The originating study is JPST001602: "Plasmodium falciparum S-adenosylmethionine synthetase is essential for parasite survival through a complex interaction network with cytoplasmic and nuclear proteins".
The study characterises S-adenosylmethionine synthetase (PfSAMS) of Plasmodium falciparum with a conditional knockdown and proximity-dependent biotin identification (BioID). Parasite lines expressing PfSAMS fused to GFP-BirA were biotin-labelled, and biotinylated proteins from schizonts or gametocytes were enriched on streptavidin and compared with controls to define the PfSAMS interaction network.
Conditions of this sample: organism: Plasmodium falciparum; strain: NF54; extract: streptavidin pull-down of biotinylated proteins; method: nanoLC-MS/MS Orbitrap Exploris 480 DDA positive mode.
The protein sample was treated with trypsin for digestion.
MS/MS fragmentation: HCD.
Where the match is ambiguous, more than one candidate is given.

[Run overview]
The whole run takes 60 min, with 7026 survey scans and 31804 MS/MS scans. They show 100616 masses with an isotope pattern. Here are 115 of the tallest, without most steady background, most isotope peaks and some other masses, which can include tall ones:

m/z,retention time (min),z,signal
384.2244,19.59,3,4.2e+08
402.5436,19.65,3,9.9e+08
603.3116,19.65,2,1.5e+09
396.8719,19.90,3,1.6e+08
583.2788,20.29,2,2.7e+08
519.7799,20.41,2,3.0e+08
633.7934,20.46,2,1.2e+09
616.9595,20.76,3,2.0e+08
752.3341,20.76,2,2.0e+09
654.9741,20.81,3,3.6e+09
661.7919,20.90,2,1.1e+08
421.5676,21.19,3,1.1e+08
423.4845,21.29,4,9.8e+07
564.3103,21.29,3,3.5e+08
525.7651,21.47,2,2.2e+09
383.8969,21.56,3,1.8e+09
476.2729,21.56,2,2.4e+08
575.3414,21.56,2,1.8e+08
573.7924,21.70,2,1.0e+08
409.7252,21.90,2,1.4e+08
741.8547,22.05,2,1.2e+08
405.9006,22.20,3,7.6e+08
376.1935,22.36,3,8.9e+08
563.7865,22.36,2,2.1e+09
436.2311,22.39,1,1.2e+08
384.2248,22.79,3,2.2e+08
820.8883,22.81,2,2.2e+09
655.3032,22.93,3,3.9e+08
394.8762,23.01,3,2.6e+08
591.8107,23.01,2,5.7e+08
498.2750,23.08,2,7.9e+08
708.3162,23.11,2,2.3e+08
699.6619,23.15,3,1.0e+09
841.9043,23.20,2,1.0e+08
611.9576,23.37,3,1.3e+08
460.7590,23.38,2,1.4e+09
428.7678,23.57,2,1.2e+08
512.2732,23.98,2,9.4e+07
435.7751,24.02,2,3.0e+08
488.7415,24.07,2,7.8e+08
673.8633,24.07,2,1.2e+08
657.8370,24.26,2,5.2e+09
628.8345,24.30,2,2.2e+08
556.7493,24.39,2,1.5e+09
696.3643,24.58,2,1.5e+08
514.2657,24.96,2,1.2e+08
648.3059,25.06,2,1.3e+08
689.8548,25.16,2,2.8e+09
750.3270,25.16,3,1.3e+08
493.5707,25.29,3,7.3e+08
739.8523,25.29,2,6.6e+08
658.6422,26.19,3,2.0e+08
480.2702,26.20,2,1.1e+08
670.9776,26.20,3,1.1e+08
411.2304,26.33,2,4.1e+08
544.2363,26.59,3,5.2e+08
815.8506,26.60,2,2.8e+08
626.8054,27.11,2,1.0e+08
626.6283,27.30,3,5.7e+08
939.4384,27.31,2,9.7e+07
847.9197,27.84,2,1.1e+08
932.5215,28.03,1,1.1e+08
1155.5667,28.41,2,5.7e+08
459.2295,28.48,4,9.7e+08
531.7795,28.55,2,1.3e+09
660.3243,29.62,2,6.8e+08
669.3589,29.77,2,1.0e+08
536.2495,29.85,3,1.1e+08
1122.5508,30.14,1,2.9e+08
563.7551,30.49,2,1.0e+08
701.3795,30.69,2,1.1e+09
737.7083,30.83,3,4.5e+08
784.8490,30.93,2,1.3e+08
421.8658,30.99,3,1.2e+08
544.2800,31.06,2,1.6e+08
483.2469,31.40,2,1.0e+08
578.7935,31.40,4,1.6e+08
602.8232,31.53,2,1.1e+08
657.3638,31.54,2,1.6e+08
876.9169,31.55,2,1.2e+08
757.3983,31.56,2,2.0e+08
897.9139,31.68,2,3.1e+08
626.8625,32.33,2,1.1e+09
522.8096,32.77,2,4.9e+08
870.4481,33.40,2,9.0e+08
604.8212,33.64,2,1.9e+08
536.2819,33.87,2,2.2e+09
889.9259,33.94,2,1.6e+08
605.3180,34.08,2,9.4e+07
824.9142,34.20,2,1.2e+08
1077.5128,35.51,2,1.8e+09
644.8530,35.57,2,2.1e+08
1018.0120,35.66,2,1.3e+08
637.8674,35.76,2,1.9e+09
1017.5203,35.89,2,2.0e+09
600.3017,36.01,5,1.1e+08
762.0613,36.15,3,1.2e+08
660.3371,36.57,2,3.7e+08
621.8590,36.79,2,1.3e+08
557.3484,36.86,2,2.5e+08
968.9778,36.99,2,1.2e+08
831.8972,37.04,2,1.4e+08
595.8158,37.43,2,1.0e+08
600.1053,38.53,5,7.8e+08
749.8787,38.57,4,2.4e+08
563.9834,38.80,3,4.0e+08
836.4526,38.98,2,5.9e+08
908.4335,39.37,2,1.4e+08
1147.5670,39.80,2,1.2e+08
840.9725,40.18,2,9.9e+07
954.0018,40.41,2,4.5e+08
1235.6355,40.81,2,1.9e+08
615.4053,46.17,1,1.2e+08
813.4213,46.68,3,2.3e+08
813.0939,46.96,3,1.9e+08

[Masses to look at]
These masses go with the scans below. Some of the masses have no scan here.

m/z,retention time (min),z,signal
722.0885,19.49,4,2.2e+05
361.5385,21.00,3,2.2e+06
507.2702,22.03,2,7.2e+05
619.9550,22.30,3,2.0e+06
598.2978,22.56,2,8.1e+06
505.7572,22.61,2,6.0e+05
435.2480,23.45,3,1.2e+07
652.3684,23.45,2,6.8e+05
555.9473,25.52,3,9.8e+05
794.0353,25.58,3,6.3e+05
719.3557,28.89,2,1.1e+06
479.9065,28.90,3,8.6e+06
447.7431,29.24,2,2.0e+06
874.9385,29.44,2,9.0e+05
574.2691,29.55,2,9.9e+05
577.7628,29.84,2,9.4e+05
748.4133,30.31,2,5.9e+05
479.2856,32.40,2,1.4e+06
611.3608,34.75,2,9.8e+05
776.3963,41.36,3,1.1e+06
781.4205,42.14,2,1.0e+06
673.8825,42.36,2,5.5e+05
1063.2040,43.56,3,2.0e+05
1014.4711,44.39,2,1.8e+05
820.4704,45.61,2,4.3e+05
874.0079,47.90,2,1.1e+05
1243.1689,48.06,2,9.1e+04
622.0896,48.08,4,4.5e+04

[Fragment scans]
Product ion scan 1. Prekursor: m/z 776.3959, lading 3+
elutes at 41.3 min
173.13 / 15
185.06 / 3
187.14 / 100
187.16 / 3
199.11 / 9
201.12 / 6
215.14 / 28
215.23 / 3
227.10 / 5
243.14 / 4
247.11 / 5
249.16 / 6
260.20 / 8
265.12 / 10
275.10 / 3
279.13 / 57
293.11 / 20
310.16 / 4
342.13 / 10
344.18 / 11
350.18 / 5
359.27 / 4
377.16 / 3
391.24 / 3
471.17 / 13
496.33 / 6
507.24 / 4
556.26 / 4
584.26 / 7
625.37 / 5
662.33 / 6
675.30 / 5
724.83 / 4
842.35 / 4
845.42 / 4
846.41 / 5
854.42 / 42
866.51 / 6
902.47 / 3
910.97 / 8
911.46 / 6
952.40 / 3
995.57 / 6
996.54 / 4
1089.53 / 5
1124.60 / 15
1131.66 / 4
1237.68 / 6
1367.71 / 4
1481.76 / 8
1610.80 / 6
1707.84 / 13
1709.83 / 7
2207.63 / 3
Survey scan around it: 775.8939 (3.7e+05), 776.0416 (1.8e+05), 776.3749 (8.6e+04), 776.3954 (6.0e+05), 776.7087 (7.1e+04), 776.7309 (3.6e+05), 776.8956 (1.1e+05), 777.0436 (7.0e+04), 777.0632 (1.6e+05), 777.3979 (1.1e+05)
Peak labels: 260.20 is y2 +IK | 359.27 is y3 +V | 496.33 is y4 +H | 625.37 is y5 +E | 866.51 is y7 +QL | 1124.60 is y9 +EE | 1237.68 is y10 +I | 1481.76 is y12 +DE | 1610.80 is y13 +E | 1707.84 is y14 +P | 854.42 is y14 2+ | 910.97 is y15 2+ +L | 215.14 is b2 +TI | 344.18 is b3 +E | 507.24 is b4 +Y | 846.41 is b7 +LPE | 845.42 is y14-H2O 2+ | 902.47 is y15-NH3 2+ | 187.14 is a2 | 199.11 is int(PE-CO) | 227.10 is int(PE) | 243.14 is int(IE) | 265.12 is int(EY-CO) | 275.10 is int(EY-H2O) | 293.11 is int(EY) | 342.13 is int(PED) | 471.17 is int(PEDE) | 584.26 is int(PEDEI)
Interpretation: TIEYLPEDEIEEQLEHVIK - confident

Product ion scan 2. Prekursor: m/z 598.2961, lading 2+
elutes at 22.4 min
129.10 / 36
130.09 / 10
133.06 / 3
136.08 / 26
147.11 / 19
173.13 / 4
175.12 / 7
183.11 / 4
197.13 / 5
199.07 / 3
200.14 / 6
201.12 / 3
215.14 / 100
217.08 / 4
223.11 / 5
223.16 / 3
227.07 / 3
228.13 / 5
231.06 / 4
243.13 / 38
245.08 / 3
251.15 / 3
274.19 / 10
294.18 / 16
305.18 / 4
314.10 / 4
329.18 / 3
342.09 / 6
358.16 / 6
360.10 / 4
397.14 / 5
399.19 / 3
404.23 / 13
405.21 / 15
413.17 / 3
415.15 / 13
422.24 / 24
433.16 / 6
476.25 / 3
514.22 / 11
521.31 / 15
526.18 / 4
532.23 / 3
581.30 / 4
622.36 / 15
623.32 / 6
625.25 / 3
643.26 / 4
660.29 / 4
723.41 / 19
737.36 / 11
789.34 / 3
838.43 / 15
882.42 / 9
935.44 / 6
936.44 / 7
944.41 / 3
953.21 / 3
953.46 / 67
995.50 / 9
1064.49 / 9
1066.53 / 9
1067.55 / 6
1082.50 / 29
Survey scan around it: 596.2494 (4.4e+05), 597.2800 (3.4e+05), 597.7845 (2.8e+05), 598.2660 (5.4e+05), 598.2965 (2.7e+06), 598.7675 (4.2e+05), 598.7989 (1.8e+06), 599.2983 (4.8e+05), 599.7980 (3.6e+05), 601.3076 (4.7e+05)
Peak labels: 147.11 is y1 +K | 294.18 is y2 +F | 422.24 is y3 +Q | 521.31 is y4 +V | 622.36 is y5 +T | 723.41 is y6 +T | 838.43 is y7 +D | 953.46 is y8 +D | 1082.50 is y9 +E | 243.13 is b2 +LE | 358.16 is b3 +D | 129.10 is y1-H2O | 130.09 is y1-NH3 | 404.23 is y3-H2O | 405.21 is y3-NH3 | 936.44 is y8-NH3 | 1064.49 is y9-H2O | 215.14 is a2 | 173.13 is int(TV-CO) | 183.11 is int(TV-H2O) | 199.07 is int(DT-H2O) | 200.14 is int(VQ-CO) | 201.12 is int(TV) | 217.08 is int(DT) | 227.07 is int(ED-H2O) | 228.13 is int(VQ) | 231.06 is int(DD) | 245.08 is int(ED) | 329.18 is int(TVQ) | 342.09 is int(EDD-H2O) | 360.10 is int(EDD) | 433.16 is int(DDTT)
Interpretation: LEDDTTVQFK - confident

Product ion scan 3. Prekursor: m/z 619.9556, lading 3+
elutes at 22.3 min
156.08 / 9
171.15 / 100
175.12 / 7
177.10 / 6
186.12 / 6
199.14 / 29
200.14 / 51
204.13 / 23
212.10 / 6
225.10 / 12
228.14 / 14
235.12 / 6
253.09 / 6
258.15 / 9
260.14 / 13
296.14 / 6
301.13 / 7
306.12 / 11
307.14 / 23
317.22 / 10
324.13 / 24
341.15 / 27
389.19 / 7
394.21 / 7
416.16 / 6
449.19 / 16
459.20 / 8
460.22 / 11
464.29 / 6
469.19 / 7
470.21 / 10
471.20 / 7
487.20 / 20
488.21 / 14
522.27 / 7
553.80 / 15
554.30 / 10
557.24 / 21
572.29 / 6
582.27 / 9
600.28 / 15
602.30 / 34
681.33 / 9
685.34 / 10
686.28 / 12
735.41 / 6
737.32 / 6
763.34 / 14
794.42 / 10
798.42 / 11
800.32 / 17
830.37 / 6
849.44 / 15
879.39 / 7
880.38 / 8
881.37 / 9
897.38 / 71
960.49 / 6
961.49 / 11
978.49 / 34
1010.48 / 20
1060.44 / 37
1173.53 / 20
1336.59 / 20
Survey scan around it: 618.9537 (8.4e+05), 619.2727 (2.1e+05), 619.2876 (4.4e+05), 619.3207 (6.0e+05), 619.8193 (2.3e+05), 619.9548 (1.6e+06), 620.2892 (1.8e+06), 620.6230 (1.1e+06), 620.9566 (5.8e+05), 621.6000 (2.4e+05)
Peak labels: 307.14 is y2 +C(+57.02)K | 470.21 is y3 +Y | 557.24 is y4 +S | 686.28 is y5 +E | 800.32 is y6 +N | 897.38 is y7 +P | 449.19 is y7 2+ | 1060.44 is y8 +Y | 1173.53 is y9 +I | 1336.59 is y10 +Y | 737.32 is y11 2+ +H | 830.37 is y13 2+ +AN(+0.98) | 199.14 is b2 +VV | 522.27 is b5 +AN(+0.98)H | 685.34 is b6 +Y | 798.42 is b7 +I | 961.49 is b8 +Y | 171.15 is a2 | 212.10 is int(PN) | 225.10 is int(N(+0.98)H-CO) | 253.09 is int(N(+0.98)H) | 301.13 is int(HY) | 324.13 is int(AN(+0.98)H) | 341.15 is int(PNE) | 416.16 is int(N(+0.98)HY) | 487.20 is int(AN(+0.98)HY)
Interpretation: VVAN(+0.98)HYIYPNESYC(+57.02)K - probable

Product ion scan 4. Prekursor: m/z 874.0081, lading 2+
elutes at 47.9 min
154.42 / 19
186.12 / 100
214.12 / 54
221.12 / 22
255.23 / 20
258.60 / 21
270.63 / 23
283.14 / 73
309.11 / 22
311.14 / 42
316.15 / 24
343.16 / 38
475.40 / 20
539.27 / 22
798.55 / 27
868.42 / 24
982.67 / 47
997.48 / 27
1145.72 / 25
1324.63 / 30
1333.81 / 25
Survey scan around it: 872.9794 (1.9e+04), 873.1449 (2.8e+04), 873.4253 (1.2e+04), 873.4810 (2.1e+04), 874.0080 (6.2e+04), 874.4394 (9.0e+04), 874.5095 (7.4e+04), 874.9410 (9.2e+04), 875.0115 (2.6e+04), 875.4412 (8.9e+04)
Peak labels: none
Interpretation: no confident match

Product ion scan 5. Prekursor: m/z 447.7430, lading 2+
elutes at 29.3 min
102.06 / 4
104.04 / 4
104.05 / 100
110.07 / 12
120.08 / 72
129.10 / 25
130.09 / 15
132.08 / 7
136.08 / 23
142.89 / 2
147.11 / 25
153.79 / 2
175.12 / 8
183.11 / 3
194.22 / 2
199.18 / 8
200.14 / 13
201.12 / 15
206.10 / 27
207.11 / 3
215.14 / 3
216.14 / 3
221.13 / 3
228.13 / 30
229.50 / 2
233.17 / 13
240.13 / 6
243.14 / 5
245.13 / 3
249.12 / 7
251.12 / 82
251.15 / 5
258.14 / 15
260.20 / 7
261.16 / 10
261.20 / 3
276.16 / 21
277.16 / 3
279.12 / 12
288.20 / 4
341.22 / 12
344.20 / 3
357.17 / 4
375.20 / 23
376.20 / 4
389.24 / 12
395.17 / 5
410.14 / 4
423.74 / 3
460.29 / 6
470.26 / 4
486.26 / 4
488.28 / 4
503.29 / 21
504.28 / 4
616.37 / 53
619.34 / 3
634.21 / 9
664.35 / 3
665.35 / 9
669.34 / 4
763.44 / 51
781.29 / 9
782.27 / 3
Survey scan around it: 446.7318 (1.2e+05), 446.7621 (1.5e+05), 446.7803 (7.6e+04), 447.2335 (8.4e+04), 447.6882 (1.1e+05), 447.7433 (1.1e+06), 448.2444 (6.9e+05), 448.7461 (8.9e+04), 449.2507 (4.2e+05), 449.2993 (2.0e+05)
Peak labels: 147.11 is y1 +K | 276.16 is y2 +E | 389.24 is y3 +I | 503.29 is y4 +N | 616.37 is y5 +L | 763.44 is y6 +F | 279.12 is b2 +MF | 619.34 is b5 +LNI | 129.10 is y1-H2O | 130.09 is y1-NH3 | 258.14 is y2-H2O | 486.26 is y4-NH3 | 243.14 is y4-H2O 2+ | 251.12 is a2 | 200.14 is int(LN-CO) | 228.13 is int(LN) | 233.17 is int(FL-CO) | 261.16 is int(FL) | 341.22 is int(LNI) | 375.20 is int(FLN) | 102.06 is immonium E | 104.05 is immonium M | 120.08 is immonium F
Interpretation: MFLNIEK - probable

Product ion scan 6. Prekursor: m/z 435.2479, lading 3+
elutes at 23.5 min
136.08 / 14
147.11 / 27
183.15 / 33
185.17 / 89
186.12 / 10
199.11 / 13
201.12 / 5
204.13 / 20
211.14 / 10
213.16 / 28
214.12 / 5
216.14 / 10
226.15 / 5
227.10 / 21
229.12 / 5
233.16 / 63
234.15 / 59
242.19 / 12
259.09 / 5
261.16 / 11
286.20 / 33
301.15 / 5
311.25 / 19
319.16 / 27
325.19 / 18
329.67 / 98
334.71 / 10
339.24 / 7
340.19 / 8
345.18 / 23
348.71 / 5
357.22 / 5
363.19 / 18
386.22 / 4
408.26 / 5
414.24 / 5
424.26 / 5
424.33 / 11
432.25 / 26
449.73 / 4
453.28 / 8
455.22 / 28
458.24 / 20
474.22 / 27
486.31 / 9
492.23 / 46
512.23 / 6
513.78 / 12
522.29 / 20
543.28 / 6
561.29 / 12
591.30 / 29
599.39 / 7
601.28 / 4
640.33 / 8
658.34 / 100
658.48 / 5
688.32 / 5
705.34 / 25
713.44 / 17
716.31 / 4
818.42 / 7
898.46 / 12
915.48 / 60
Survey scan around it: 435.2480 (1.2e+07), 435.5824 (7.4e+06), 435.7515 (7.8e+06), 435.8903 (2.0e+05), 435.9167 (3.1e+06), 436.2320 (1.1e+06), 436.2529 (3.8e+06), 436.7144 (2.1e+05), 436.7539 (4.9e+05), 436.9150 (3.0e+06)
Peak labels: 147.11 is y1 +K | 234.15 is y2 +S | 363.19 is y3 +E | 492.23 is y4 +E | 591.30 is y5 +V | 705.34 is y6 +N | 818.42 is y7 +I | 915.48 is y8 +P | 458.24 is y8 2+ | 522.29 is y9 2+ +K | 261.16 is b2 +FL | 486.31 is b4 +KP | 599.39 is b5 +I | 713.44 is b6 +N | 357.22 is b6 2+ | 216.14 is y2-H2O | 345.18 is y3-H2O | 474.22 is y4-H2O | 688.32 is y6-NH3 | 898.46 is y8-NH3 | 449.73 is y8-NH3 2+ | 513.78 is y9-NH3 2+ | 186.12 is b3-H2O 2+ | 348.71 is b6-NH3 2+ | 233.16 is a2 | 183.15 is int(PI-CO) | 201.12 is int(VE-CO) | 211.14 is int(PI) | 214.12 is int(NV) | 226.15 is int(KP) | 229.12 is int(VE) | 242.19 is int(LK) | 259.09 is int(EE) | 325.19 is int(PIN) | 339.24 is int(LKP) | 453.28 is int(KPIN)
Interpretation: FLKPINVEESK - confident

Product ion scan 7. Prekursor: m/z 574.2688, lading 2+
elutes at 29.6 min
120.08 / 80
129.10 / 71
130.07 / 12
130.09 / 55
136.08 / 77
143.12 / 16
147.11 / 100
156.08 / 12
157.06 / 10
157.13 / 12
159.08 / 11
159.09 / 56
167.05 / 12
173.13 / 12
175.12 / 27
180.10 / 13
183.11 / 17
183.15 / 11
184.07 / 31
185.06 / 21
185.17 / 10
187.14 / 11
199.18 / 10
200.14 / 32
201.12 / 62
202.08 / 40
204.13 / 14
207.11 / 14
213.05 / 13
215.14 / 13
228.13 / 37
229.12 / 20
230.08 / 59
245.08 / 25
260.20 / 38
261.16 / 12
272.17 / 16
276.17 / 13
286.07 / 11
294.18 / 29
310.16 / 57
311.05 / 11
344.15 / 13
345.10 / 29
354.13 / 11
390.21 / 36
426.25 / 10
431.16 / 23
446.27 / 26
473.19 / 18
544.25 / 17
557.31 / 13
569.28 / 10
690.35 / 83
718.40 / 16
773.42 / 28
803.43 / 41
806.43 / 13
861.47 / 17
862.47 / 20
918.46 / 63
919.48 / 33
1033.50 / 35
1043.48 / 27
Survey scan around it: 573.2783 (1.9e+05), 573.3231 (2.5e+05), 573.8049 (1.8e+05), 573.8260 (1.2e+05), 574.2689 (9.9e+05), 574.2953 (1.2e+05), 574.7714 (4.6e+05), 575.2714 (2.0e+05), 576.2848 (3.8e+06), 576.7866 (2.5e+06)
Peak labels: 147.11 is y1 +K | 260.20 is y2 +I | 446.27 is y3 +W | 690.35 is y5 +DE | 803.43 is y6 +I | 918.46 is y7 +D | 1033.50 is y8 +D | 230.08 is b2 +ND | 345.10 is b3 +D | 129.10 is y1-H2O | 130.09 is y1-NH3 | 557.31 is y4-H2O | 213.05 is b2-NH3 | 202.08 is a2 | 344.15 is int(DDI) | 431.16 is int(DEW) | 473.19 is int(DIDE) | 159.09 is immonium W
Interpretation: NDDIDEWIK - confident

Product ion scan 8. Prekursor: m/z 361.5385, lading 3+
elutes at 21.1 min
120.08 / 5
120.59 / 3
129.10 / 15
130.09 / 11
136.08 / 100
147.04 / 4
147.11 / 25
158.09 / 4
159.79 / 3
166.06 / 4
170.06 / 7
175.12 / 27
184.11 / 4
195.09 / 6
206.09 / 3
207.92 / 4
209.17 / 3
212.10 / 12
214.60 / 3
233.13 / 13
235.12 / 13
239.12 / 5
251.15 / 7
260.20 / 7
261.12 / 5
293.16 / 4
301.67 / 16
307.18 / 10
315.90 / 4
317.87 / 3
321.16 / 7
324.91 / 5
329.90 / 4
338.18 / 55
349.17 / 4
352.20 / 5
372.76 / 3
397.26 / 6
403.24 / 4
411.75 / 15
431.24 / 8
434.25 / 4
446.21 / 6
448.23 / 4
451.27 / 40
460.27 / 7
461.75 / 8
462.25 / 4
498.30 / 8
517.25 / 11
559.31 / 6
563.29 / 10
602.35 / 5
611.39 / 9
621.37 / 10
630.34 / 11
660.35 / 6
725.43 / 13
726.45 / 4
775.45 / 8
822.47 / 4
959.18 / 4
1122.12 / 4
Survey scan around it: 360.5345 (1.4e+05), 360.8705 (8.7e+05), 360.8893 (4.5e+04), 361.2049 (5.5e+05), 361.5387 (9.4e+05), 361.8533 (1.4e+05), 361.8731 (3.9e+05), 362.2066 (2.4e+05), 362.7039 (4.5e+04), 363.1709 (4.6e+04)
Peak labels: 147.11 is y1 +K | 260.20 is y2 +I | 397.26 is y3 +H | 498.30 is y4 +T | 611.39 is y5 +L | 725.43 is y6 +N | 411.75 is y7 2+ +P | 460.27 is y8 2+ +P | 307.18 is y8 3+ | 261.12 is b2 +YP | 129.10 is y1-H2O | 130.09 is y1-NH3 | 403.24 is y7-NH3 2+ | 451.27 is y8-H2O 2+ | 233.13 is a2 | 184.11 is int(PN-CO) | 212.10 is int(PN) | 239.12 is int(TH) | 251.15 is int(HI) | 352.20 is int(LTH) | 563.29 is int(PNLTH) | 660.35 is int(PPNLTH) | 136.08 is immonium Y
Interpretation: YPPNLTHIK - confident

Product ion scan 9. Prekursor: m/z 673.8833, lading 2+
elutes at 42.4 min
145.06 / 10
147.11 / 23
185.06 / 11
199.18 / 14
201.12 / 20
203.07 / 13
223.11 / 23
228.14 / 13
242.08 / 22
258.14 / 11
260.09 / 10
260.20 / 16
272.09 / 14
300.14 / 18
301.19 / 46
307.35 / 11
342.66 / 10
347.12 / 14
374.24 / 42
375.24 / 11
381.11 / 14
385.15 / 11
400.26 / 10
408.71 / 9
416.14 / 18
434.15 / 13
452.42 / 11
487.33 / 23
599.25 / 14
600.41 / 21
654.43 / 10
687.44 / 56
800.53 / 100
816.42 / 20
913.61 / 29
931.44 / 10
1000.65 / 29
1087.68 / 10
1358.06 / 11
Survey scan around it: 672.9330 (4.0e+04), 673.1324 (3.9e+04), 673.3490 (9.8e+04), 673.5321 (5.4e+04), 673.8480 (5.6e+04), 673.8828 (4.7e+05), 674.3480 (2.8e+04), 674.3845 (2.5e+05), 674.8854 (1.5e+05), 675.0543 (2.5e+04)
Peak labels: 147.11 is y1 +K | 260.20 is y2 +L | 374.24 is y3 +N | 487.33 is y4 +L | 600.41 is y5 +L | 687.44 is y6 +S | 800.53 is y7 +L | 913.61 is y8 +I | 1000.65 is y9 +S | 1087.68 is y10 +S | 145.06 is b2 +GS | 260.09 is b3 +D | 347.12 is b4 +S | 434.15 is b5 +S | 242.08 is b3-H2O | 416.14 is b5-H2O | 185.06 is int(SD-H2O) | 201.12 is int(SI) | 203.07 is int(SD) | 228.14 is int(LN)
Interpretation: GSDSSILSLLNLK - confident

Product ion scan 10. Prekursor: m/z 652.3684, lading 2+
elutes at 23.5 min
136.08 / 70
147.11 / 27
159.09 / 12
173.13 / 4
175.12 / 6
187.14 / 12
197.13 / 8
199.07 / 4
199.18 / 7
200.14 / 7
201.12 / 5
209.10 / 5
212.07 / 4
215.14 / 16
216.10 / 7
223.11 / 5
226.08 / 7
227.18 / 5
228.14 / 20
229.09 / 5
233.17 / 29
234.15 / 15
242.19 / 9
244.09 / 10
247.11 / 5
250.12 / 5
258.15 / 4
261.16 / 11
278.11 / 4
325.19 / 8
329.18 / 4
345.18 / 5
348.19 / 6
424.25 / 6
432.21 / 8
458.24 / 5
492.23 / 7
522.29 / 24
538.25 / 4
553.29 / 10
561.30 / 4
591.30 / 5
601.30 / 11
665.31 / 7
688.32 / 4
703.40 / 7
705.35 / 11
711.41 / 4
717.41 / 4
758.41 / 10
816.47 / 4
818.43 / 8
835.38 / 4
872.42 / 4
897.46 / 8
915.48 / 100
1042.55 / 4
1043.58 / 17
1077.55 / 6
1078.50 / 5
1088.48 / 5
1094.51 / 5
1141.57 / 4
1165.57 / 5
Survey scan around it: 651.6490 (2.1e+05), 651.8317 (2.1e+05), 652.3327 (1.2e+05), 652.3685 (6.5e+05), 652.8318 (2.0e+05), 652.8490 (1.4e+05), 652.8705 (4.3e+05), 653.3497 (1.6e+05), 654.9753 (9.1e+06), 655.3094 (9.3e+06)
Same neutral mass as scan 6, at another charge and at about the same time. Recurring here: that scan's y2, y4, y5, y6, y7, y8, y8 2+ and y9 2+.
Peak labels: 147.11 is y1 +K | 234.15 is y2 +S | 492.23 is y4 +EE | 591.30 is y5 +V | 705.35 is y6 +N | 818.43 is y7 +I | 915.48 is y8 +P | 458.24 is y8 2+ | 1043.58 is y9 +K | 522.29 is y9 2+ | 261.16 is b2 +FL | 345.18 is y3-H2O | 688.32 is y6-NH3 | 897.46 is y8-H2O | 233.17 is a2 | 200.14 is int(IN-CO) | 228.14 is int(IN) | 242.19 is int(LK) | 325.19 is int(PIN)
Interpretation: FLKPINVEESK - confident

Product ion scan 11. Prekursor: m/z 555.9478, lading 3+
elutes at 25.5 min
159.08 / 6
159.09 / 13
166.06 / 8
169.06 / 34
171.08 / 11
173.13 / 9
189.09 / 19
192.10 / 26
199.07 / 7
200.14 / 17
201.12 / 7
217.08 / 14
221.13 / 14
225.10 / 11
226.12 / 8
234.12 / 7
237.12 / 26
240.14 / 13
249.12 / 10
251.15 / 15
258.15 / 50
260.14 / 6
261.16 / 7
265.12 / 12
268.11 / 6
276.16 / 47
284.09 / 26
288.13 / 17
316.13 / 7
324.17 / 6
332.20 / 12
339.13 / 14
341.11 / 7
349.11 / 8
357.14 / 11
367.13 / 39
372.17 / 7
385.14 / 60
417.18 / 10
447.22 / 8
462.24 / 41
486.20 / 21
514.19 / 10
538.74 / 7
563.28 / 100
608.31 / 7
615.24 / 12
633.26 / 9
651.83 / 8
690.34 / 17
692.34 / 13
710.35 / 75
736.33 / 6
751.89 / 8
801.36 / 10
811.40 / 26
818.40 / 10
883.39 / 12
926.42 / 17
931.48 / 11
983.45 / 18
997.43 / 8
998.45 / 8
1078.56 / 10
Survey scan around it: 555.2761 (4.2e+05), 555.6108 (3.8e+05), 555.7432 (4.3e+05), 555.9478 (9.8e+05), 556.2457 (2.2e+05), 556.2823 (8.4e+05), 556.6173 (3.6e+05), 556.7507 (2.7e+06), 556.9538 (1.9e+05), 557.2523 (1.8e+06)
Peak labels: 332.20 is y3 +GQK | 447.22 is y4 +D | 690.34 is y7 +GSV | 818.40 is y8 +Q | 931.48 is y9 +L | 1078.56 is y10 +F | 608.31 is y11 2+ +H | 651.83 is y12 2+ +S | 751.89 is y14 2+ +TV | 265.12 is b2 +YT | 258.15 is y2-NH3 | 801.36 is y8-NH3 | 237.12 is a2
Interpretation: YTVSHFLQGSVDGQK - confident

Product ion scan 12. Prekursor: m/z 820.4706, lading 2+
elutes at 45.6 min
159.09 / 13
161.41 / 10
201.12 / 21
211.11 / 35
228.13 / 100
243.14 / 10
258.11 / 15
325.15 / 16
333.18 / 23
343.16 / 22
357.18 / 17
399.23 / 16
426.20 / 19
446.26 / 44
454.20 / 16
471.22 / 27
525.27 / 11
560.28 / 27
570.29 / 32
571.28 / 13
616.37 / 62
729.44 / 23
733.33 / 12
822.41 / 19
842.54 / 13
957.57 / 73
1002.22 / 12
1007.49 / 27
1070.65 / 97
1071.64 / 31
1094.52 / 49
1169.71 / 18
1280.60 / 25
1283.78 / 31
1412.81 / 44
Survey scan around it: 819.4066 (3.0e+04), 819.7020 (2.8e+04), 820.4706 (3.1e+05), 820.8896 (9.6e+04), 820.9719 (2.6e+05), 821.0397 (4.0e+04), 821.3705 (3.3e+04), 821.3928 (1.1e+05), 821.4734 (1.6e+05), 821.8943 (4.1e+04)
Peak labels: 333.18 is y3 +ADK | 446.26 is y4 +I | 616.37 is y6 +GI | 729.44 is y7 +I | 842.54 is y8 +L | 957.57 is y9 +D | 1070.65 is y10 +I | 1169.71 is y11 +V | 1412.81 is y13 +EN | 228.13 is b2 +VQ | 357.18 is b3 +E | 471.22 is b4 +N | 570.29 is b5 +V | 211.11 is b2-NH3 | 454.20 is b4-NH3 | 258.11 is int(QE) | 325.15 is int(ENV-H2O) | 343.16 is int(ENV) | 399.23 is int(DLIG)
Interpretation: VQENVIDLIGIIADK - confident

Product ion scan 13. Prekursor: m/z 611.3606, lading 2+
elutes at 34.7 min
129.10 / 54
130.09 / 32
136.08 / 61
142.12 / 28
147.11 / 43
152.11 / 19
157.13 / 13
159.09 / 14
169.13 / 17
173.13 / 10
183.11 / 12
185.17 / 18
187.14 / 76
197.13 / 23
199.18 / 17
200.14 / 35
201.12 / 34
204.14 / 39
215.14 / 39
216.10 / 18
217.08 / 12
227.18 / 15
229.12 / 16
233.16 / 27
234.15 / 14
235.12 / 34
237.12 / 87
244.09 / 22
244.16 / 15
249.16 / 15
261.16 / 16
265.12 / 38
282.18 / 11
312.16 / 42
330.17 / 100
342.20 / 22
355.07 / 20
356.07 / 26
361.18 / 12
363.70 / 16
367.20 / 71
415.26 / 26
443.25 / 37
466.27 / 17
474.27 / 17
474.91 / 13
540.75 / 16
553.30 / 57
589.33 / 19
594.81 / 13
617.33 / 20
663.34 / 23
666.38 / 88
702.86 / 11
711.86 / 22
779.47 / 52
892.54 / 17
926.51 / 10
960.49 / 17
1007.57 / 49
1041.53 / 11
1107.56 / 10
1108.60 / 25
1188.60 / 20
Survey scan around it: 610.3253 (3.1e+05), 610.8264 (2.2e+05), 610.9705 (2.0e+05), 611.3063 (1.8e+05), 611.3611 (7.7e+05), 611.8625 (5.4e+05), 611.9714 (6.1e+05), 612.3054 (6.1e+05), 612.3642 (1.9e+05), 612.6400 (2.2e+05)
Peak labels: 147.11 is y1 +K | 204.14 is y2 +G | 367.20 is y3 +Y | 466.27 is y4 +V | 553.30 is y5 +S | 666.38 is y6 +I | 779.47 is y7 +I | 892.54 is y8 +L | 1007.57 is y9 +D | 215.14 is b2 +LT | 330.17 is b3 +D | 443.25 is b4 +L | 129.10 is y1-H2O | 130.09 is y1-NH3 | 197.13 is b2-H2O | 312.16 is b3-H2O | 187.14 is a2 | 415.26 is a4 | 173.13 is int(IS-CO) | 183.11 is int(IS-H2O) | 199.18 is int(LI-CO) | 201.12 is int(IS) | 217.08 is int(TD) | 227.18 is int(LI) | 229.12 is int(DL) | 342.20 is int(DLI) | 136.08 is immonium Y
Interpretation: LTDLIISVYGK - confident

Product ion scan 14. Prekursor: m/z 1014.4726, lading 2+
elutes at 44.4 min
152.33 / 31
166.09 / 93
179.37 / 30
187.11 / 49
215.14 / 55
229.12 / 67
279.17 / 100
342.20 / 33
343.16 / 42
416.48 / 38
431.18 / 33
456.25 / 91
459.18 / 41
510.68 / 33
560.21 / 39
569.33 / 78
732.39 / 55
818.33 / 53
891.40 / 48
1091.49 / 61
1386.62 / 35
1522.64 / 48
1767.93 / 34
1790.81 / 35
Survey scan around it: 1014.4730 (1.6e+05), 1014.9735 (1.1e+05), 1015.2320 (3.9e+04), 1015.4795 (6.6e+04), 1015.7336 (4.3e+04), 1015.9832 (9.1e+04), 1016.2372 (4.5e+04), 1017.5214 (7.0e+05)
Peak labels: 166.09 is y1 +F | 279.17 is y2 +L | 229.12 is b2 +ID | 342.20 is b3 +L | 456.25 is b4 +N | 569.33 is b5 +L | 732.39 is b6 +Y | 1091.49 is b9 +DED | 343.16 is int(DLN) | 431.18 is int(DVES) | 459.18 is int(DEDV)
Interpretation: IDLNLYDEDVESDVELF - confident

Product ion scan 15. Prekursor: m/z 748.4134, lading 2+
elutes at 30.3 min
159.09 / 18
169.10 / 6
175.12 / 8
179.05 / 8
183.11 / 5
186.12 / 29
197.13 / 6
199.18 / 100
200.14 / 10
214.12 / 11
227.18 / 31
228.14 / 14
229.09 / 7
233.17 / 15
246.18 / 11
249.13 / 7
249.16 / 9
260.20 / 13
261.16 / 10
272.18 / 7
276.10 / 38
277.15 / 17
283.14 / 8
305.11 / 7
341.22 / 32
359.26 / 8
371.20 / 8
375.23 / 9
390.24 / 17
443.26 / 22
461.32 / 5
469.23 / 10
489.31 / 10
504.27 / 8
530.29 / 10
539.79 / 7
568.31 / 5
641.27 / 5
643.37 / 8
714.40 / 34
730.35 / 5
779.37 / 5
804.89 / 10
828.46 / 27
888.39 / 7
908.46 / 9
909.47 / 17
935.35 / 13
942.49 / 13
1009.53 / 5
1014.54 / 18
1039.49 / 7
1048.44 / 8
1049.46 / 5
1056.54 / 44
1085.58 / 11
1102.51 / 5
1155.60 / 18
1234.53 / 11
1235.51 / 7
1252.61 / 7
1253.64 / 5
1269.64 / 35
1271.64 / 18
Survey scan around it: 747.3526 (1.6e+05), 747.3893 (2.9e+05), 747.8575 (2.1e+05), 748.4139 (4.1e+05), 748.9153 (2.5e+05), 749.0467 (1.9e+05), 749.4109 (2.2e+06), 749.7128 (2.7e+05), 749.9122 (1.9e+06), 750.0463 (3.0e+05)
Peak labels: 246.18 is y2 +VK | 375.23 is y3 +E | 504.27 is y4 +E | 714.40 is y6 +PL | 942.49 is y8 +NN | 1056.54 is y9 +N | 1155.60 is y10 +V | 1269.64 is y11 +N | 227.18 is b2 +LI | 341.22 is b3 +N | 1252.61 is y11-NH3 | 199.18 is a2
Interpretation: LINVNNNPLEEVK - confident
Looks chimeric with: LIGEAWGQLSPAQK/2 at m/z 749.41, with 443.26 is y4 | 530.29 is y5 | 828.46 is y8 | 1014.54 is y9 | 1085.58 is y10 | 1271.64 is y12

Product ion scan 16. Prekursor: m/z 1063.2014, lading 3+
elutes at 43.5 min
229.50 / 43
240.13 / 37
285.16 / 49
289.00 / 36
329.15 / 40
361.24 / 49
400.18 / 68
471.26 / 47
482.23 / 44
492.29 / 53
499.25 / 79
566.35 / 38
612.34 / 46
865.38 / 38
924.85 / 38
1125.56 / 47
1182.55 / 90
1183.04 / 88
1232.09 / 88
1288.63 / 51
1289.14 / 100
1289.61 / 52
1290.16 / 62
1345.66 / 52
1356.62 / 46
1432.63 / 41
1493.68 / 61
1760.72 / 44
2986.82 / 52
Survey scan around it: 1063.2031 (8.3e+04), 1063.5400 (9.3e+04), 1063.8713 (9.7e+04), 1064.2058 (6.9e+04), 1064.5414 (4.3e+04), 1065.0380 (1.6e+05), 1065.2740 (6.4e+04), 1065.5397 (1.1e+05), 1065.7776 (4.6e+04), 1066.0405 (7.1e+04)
Peak labels: 361.24 is y3 +TLK | 492.29 is y4 +M | 1356.62 is y11 | 1493.68 is y12 +H | 1182.55 is y21 2+ | 1232.09 is y22 2+ +V | 1288.63 is y23 2+ +I | 285.16 is b3 +ANV | 400.18 is b4 +D | 499.25 is b5 +V | 612.34 is b6 +I | 482.23 is b5-NH3 | 471.26 is a5 | 329.15 is int(NVD) | 1289.14 is y23 2+ isotope
Interpretation: ANVDVIIVN(+0.98)GAISDIAQHFC(+57.02)DTNNIMTLK - likely

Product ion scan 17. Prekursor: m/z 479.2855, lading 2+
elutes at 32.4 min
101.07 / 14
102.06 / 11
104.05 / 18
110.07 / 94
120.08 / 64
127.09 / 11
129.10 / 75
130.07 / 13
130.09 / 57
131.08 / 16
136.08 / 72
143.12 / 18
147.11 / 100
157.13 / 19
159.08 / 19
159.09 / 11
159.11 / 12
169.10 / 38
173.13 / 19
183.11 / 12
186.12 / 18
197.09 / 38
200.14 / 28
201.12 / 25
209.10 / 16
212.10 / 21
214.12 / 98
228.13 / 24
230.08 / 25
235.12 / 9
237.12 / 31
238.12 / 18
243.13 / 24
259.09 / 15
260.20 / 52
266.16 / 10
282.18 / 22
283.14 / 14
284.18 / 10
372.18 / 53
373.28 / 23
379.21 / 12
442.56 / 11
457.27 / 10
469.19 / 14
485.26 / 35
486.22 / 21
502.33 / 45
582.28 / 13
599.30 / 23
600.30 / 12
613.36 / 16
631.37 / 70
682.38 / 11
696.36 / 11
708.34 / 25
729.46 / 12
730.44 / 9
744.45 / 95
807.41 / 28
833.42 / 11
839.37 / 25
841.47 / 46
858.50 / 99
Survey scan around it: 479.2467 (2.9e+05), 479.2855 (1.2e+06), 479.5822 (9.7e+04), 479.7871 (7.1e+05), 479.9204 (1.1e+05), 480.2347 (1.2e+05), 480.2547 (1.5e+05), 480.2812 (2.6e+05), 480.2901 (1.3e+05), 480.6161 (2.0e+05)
Peak labels: 147.11 is y1 +K | 260.20 is y2 +I | 373.28 is y3 +L | 502.33 is y4 +E | 631.37 is y5 +E | 744.45 is y6 +I | 858.50 is y7 +N | 214.12 is b2 +VN | 129.10 is y1-H2O | 130.09 is y1-NH3 | 613.36 is y5-H2O | 841.47 is y7-NH3 | 197.09 is b2-NH3 | 186.12 is a2 | 372.18 is int(IEE) | 485.26 is int(IEEL) | 486.22 is int(NIEE) | 102.06 is immonium E
Interpretation: VNIEELIK - confident

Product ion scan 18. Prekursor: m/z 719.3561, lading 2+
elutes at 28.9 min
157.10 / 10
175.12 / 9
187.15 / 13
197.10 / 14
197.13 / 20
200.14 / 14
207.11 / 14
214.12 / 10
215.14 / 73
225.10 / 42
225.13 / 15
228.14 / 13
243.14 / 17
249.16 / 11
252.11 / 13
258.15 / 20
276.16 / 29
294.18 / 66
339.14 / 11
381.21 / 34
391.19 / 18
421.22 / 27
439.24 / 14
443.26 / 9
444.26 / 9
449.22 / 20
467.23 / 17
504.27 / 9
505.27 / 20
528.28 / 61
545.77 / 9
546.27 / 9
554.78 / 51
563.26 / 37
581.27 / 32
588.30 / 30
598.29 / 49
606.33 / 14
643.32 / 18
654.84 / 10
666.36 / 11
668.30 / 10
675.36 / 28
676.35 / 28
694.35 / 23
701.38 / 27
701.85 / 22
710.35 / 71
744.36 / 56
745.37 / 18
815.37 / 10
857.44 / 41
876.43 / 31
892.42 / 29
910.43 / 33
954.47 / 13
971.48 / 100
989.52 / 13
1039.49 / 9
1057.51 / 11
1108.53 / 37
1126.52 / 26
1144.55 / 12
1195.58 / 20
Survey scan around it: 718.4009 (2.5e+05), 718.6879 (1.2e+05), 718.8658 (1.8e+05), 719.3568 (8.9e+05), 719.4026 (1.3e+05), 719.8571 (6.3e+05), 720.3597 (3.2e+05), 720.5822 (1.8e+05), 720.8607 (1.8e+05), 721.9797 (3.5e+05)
Peak labels: 294.18 is y2 +FK | 381.21 is y3 +S | 528.28 is y4 +F | 643.32 is y5 +D | 744.36 is y6 +T | 857.44 is y7 +I | 971.48 is y8 +N | 1108.53 is y9 +H | 554.78 is y9 2+ | 1195.58 is y10 +S | 598.29 is y10 2+ | 654.84 is y11 2+ +L | 243.14 is b2 +EL | 467.23 is b4 +SH | 581.27 is b5 +N | 694.35 is b6 +I | 910.43 is b8 +TD | 1057.51 is b9 +F | 954.47 is y8-NH3 | 545.77 is y9-H2O 2+ | 546.27 is y9-NH3 2+ | 225.13 is b2-H2O | 449.22 is b4-H2O | 563.26 is b5-H2O | 676.35 is b6-H2O | 892.42 is b8-H2O | 1039.49 is b9-H2O | 1126.52 is b10-H2O | 215.14 is a2 | 666.36 is a6 | 710.35 is parent-H2O 2+ | 197.10 is int(SH-CO) | 200.14 is int(NI-CO) | 225.10 is int(SH) | 228.14 is int(NI) | 252.11 is int(HN) | 339.14 is int(SHN)
Interpretation: ELSHNITDFSFK - confident

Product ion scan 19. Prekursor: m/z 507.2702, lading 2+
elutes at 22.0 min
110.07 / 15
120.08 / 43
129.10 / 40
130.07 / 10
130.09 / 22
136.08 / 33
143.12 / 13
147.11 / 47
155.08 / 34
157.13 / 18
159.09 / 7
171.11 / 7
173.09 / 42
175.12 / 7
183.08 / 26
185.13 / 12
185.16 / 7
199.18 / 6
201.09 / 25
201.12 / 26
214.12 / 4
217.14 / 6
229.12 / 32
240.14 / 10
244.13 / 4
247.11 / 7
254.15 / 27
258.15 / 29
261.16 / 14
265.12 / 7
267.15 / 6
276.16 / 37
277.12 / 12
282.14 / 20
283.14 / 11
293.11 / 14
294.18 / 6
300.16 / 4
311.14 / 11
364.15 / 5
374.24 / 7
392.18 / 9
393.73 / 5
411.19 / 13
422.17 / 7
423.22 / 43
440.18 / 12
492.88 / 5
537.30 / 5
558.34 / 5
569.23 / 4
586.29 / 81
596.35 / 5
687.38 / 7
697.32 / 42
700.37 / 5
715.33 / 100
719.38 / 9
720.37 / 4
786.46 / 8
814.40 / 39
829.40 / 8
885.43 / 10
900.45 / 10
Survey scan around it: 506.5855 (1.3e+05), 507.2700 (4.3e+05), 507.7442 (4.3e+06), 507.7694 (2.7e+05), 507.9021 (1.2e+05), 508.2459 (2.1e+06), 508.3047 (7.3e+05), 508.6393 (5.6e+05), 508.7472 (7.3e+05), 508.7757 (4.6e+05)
Peak labels: 147.11 is y1 +K | 261.16 is y2 +N | 374.24 is y3 +I | 537.30 is y4 +Y | 700.37 is y5 +Y | 829.40 is y6 +E | 900.45 is y7 +A | 185.13 is b2 +LA | 129.10 is y1-H2O | 130.09 is y1-NH3 | 244.13 is y2-NH3 | 157.13 is a2 | 136.08 is immonium Y
Interpretation: LAEYYINK - confident

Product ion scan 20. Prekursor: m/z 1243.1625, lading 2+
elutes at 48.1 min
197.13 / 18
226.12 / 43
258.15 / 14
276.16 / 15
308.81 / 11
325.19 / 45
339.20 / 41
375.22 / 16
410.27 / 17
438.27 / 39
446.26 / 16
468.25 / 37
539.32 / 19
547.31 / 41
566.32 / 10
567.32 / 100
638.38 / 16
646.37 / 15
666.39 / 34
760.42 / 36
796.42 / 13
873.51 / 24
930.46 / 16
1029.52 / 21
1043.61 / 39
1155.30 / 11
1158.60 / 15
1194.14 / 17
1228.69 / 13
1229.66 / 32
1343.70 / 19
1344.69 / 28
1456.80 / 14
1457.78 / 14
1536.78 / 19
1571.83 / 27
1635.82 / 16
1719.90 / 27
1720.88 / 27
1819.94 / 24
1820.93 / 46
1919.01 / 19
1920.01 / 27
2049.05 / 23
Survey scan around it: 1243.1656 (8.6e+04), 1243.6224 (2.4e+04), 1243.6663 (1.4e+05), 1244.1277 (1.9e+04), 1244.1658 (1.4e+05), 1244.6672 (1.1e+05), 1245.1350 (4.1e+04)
Peak labels: 276.16 is y2 +EK | 375.22 is y3 +V | 446.26 is y4 +A | 547.31 is y5 +T | 646.37 is y6 +V | 760.42 is y7 +N | 873.51 is y8 +L | 1043.61 is y10 +GI | 1228.69 is y12 +AN | 1343.70 is y13 +D | 1456.80 is y14 +I | 1571.83 is y15 +D | 1819.94 is y17 +TF | 1919.01 is y18 +V | 197.13 is b2 +VP | 325.19 is b3 +Q | 438.27 is b4 +I | 567.32 is b5 +E | 666.39 is b6 +V | 1029.52 is b9 +TFD | 258.15 is y2-H2O | 410.27 is a4 | 539.32 is a5 | 638.38 is a6 | 226.12 is int(PQ) | 339.20 is int(PQI) | 468.25 is int(PQIE) | 1344.69 is y13 isotope | 1820.93 is y17 isotope | 1920.01 is y18 isotope
Interpretation: VPQIEVTFDIDANGILNVTAVEK - confident

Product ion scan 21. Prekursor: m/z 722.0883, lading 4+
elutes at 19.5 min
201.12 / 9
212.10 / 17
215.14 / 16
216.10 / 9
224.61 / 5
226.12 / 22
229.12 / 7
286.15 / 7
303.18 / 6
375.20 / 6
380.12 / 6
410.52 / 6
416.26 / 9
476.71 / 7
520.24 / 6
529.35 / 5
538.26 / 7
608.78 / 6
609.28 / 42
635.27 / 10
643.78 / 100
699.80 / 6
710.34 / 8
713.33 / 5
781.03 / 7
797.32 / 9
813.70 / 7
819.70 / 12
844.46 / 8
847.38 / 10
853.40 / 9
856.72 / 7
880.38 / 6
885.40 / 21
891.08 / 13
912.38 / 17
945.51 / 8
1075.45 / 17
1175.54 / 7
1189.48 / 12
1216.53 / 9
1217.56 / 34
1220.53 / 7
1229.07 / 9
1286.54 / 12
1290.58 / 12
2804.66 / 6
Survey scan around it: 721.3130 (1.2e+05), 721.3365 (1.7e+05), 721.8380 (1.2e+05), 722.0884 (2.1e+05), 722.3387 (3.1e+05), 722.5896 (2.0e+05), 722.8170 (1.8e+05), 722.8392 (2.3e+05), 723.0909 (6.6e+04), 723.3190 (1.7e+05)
Peak labels: 303.18 is y2 +QR | 416.26 is y3 +I | 529.35 is y4 +L | 844.46 is y7 +SNN | 945.51 is y8 +T | 1175.54 is y10 +DD | 1290.58 is y11 +D | 781.03 is y21 3+ | 891.08 is y24 3+ +NTN(+0.98) | 215.14 is b2 +TI | 286.15 is y2-NH3 | 847.38 is b16-NH3 2+
Interpretation: TINTN(+0.98)GASNHNINDKDDDTSNNLIQR - possible; alternatively TIN(+0.98)TNGASNHNINDKDDDTSNNLIQR - unlikely; alternatively TINTNGASNHN(+0.98)INDKDDDTSNNLIQR - unlikely; alternatively TINTNGASN(+0.98)HNINDKDDDTSNNLIQR - unlikely

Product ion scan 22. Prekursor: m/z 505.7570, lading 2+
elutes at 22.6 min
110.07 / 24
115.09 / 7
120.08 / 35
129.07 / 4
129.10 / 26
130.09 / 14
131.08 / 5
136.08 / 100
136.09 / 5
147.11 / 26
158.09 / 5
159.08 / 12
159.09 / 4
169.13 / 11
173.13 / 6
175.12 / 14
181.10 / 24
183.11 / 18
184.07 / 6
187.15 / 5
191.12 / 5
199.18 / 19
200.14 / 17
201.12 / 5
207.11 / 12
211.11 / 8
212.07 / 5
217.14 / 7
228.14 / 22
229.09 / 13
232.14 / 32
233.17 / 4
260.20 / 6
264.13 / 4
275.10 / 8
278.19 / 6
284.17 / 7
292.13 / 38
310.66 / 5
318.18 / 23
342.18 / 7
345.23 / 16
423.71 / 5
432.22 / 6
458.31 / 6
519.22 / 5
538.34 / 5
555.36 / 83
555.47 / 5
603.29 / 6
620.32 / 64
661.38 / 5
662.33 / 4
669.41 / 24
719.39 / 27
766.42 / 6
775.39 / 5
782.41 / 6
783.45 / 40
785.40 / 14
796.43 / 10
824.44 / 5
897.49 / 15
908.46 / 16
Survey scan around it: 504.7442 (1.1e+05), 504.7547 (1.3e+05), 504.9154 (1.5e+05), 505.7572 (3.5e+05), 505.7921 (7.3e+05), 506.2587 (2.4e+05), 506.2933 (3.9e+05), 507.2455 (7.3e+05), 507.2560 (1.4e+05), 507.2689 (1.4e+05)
Peak labels: 175.12 is y1 +R | 620.32 is y5 | 310.66 is y5 2+ | 719.39 is y6 +V | 292.13 is b2 +YQ | 158.09 is y1-NH3 | 603.29 is y5-NH3 | 275.10 is b2-NH3 | 264.13 is a2 | 120.08 is immonium F | 136.08 is immonium Y
Interpretation: YQVPSNFR - probable
Looks chimeric with: LNNNPLIGR/2 at m/z 505.79, with 228.14 is b2 | 232.14 is y2 | 342.18 is b3 | 345.23 is y3 | 458.31 is y4 | 555.36 is y5 | 669.41 is y6 | 783.45 is y7 | 897.49 is y8

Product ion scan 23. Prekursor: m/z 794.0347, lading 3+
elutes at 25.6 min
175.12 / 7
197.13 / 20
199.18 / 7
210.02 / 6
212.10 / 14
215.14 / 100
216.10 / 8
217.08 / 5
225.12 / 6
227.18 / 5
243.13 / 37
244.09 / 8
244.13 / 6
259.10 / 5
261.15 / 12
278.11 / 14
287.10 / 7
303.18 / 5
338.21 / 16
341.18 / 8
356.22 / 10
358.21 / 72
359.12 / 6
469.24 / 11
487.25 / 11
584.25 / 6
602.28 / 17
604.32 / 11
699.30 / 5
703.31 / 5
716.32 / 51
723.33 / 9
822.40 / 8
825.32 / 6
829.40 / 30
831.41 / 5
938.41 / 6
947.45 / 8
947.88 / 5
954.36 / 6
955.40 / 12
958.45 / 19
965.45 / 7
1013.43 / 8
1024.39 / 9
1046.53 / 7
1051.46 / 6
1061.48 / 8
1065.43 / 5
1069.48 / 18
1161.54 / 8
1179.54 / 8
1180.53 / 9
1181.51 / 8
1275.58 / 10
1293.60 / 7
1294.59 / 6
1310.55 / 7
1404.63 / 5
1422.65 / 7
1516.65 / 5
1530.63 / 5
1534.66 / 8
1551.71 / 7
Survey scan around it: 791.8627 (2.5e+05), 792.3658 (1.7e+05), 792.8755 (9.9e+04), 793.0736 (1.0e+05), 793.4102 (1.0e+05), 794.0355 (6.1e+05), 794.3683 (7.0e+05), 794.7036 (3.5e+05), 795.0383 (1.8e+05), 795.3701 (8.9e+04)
Peak labels: 261.15 is y2 +NK | 358.21 is y3 +P | 487.25 is y4 +E | 244.13 is y4 2+ | 602.28 is y5 +D | 716.32 is y6 +N | 829.40 is y7 +I | 958.45 is y8 +E | 1530.63 is y13 | 1069.48 is y18 2+ | 243.13 is b2 +EI | 356.22 is b3 +L | 965.45 is b8 | 1179.54 is b10 +VD | 1293.60 is b11 +N | 1422.65 is b12 +E | 1551.71 is b13 +E | 341.18 is y3-NH3 | 469.24 is y4-H2O | 699.30 is y6-NH3 | 947.88 is y16-NH3 2+ | 225.12 is b2-H2O | 338.21 is b3-H2O | 947.45 is b8-H2O | 1046.53 is b9-H2O | 1161.54 is b10-H2O | 1275.58 is b11-H2O | 1404.63 is b12-H2O | 703.31 is b12-NH3 2+ | 1534.66 is b13-NH3 | 938.41 is b16-H2O 2+ | 1051.46 is b18-H2O 2+ | 215.14 is a2 | 199.18 is int(IL-CO) | 212.10 is int(PN) | 227.18 is int(IL) | 244.09 is int(NE) | 359.12 is int(DNE) | 1180.53 is b10 isotope
Interpretation: EILLEDHDVDNEEINDEPNK - confident

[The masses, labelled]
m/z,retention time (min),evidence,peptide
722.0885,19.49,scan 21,TINTN(+0.98)GASNHNINDKDDDTSNNLIQR (uncertain)
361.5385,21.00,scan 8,YPPNLTHIK
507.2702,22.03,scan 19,LAEYYINK
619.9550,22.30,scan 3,VVAN(+0.98)HYIYPNESYC(+57.02)K
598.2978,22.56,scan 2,LEDDTTVQFK
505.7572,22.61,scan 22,YQVPSNFR
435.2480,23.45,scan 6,FLKPINVEESK
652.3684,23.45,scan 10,FLKPINVEESK
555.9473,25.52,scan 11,YTVSHFLQGSVDGQK
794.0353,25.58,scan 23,EILLEDHDVDNEEINDEPNK
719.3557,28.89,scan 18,ELSHNITDFSFK
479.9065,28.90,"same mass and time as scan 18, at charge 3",ELSHNITDFSFK
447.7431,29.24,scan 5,MFLNIEK
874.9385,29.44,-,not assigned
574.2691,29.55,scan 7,NDDIDEWIK
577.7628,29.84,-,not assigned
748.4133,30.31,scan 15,LINVNNNPLEEVK
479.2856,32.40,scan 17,VNIEELIK
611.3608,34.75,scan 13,LTDLIISVYGK
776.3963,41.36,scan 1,TIEYLPEDEIEEQLEHVIK
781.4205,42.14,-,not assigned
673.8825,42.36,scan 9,GSDSSILSLLNLK
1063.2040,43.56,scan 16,ANVDVIIVN(+0.98)GAISDIAQHFC(+57.02)DTNNIMTLK (uncertain)
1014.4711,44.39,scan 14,IDLNLYDEDVESDVELF
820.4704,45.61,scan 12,VQENVIDLIGIIADK
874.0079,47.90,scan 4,not assigned
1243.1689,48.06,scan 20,VPQIEVTFDIDANGILNVTAVEK
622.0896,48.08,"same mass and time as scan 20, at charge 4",VPQIEVTFDIDANGILNVTAVEK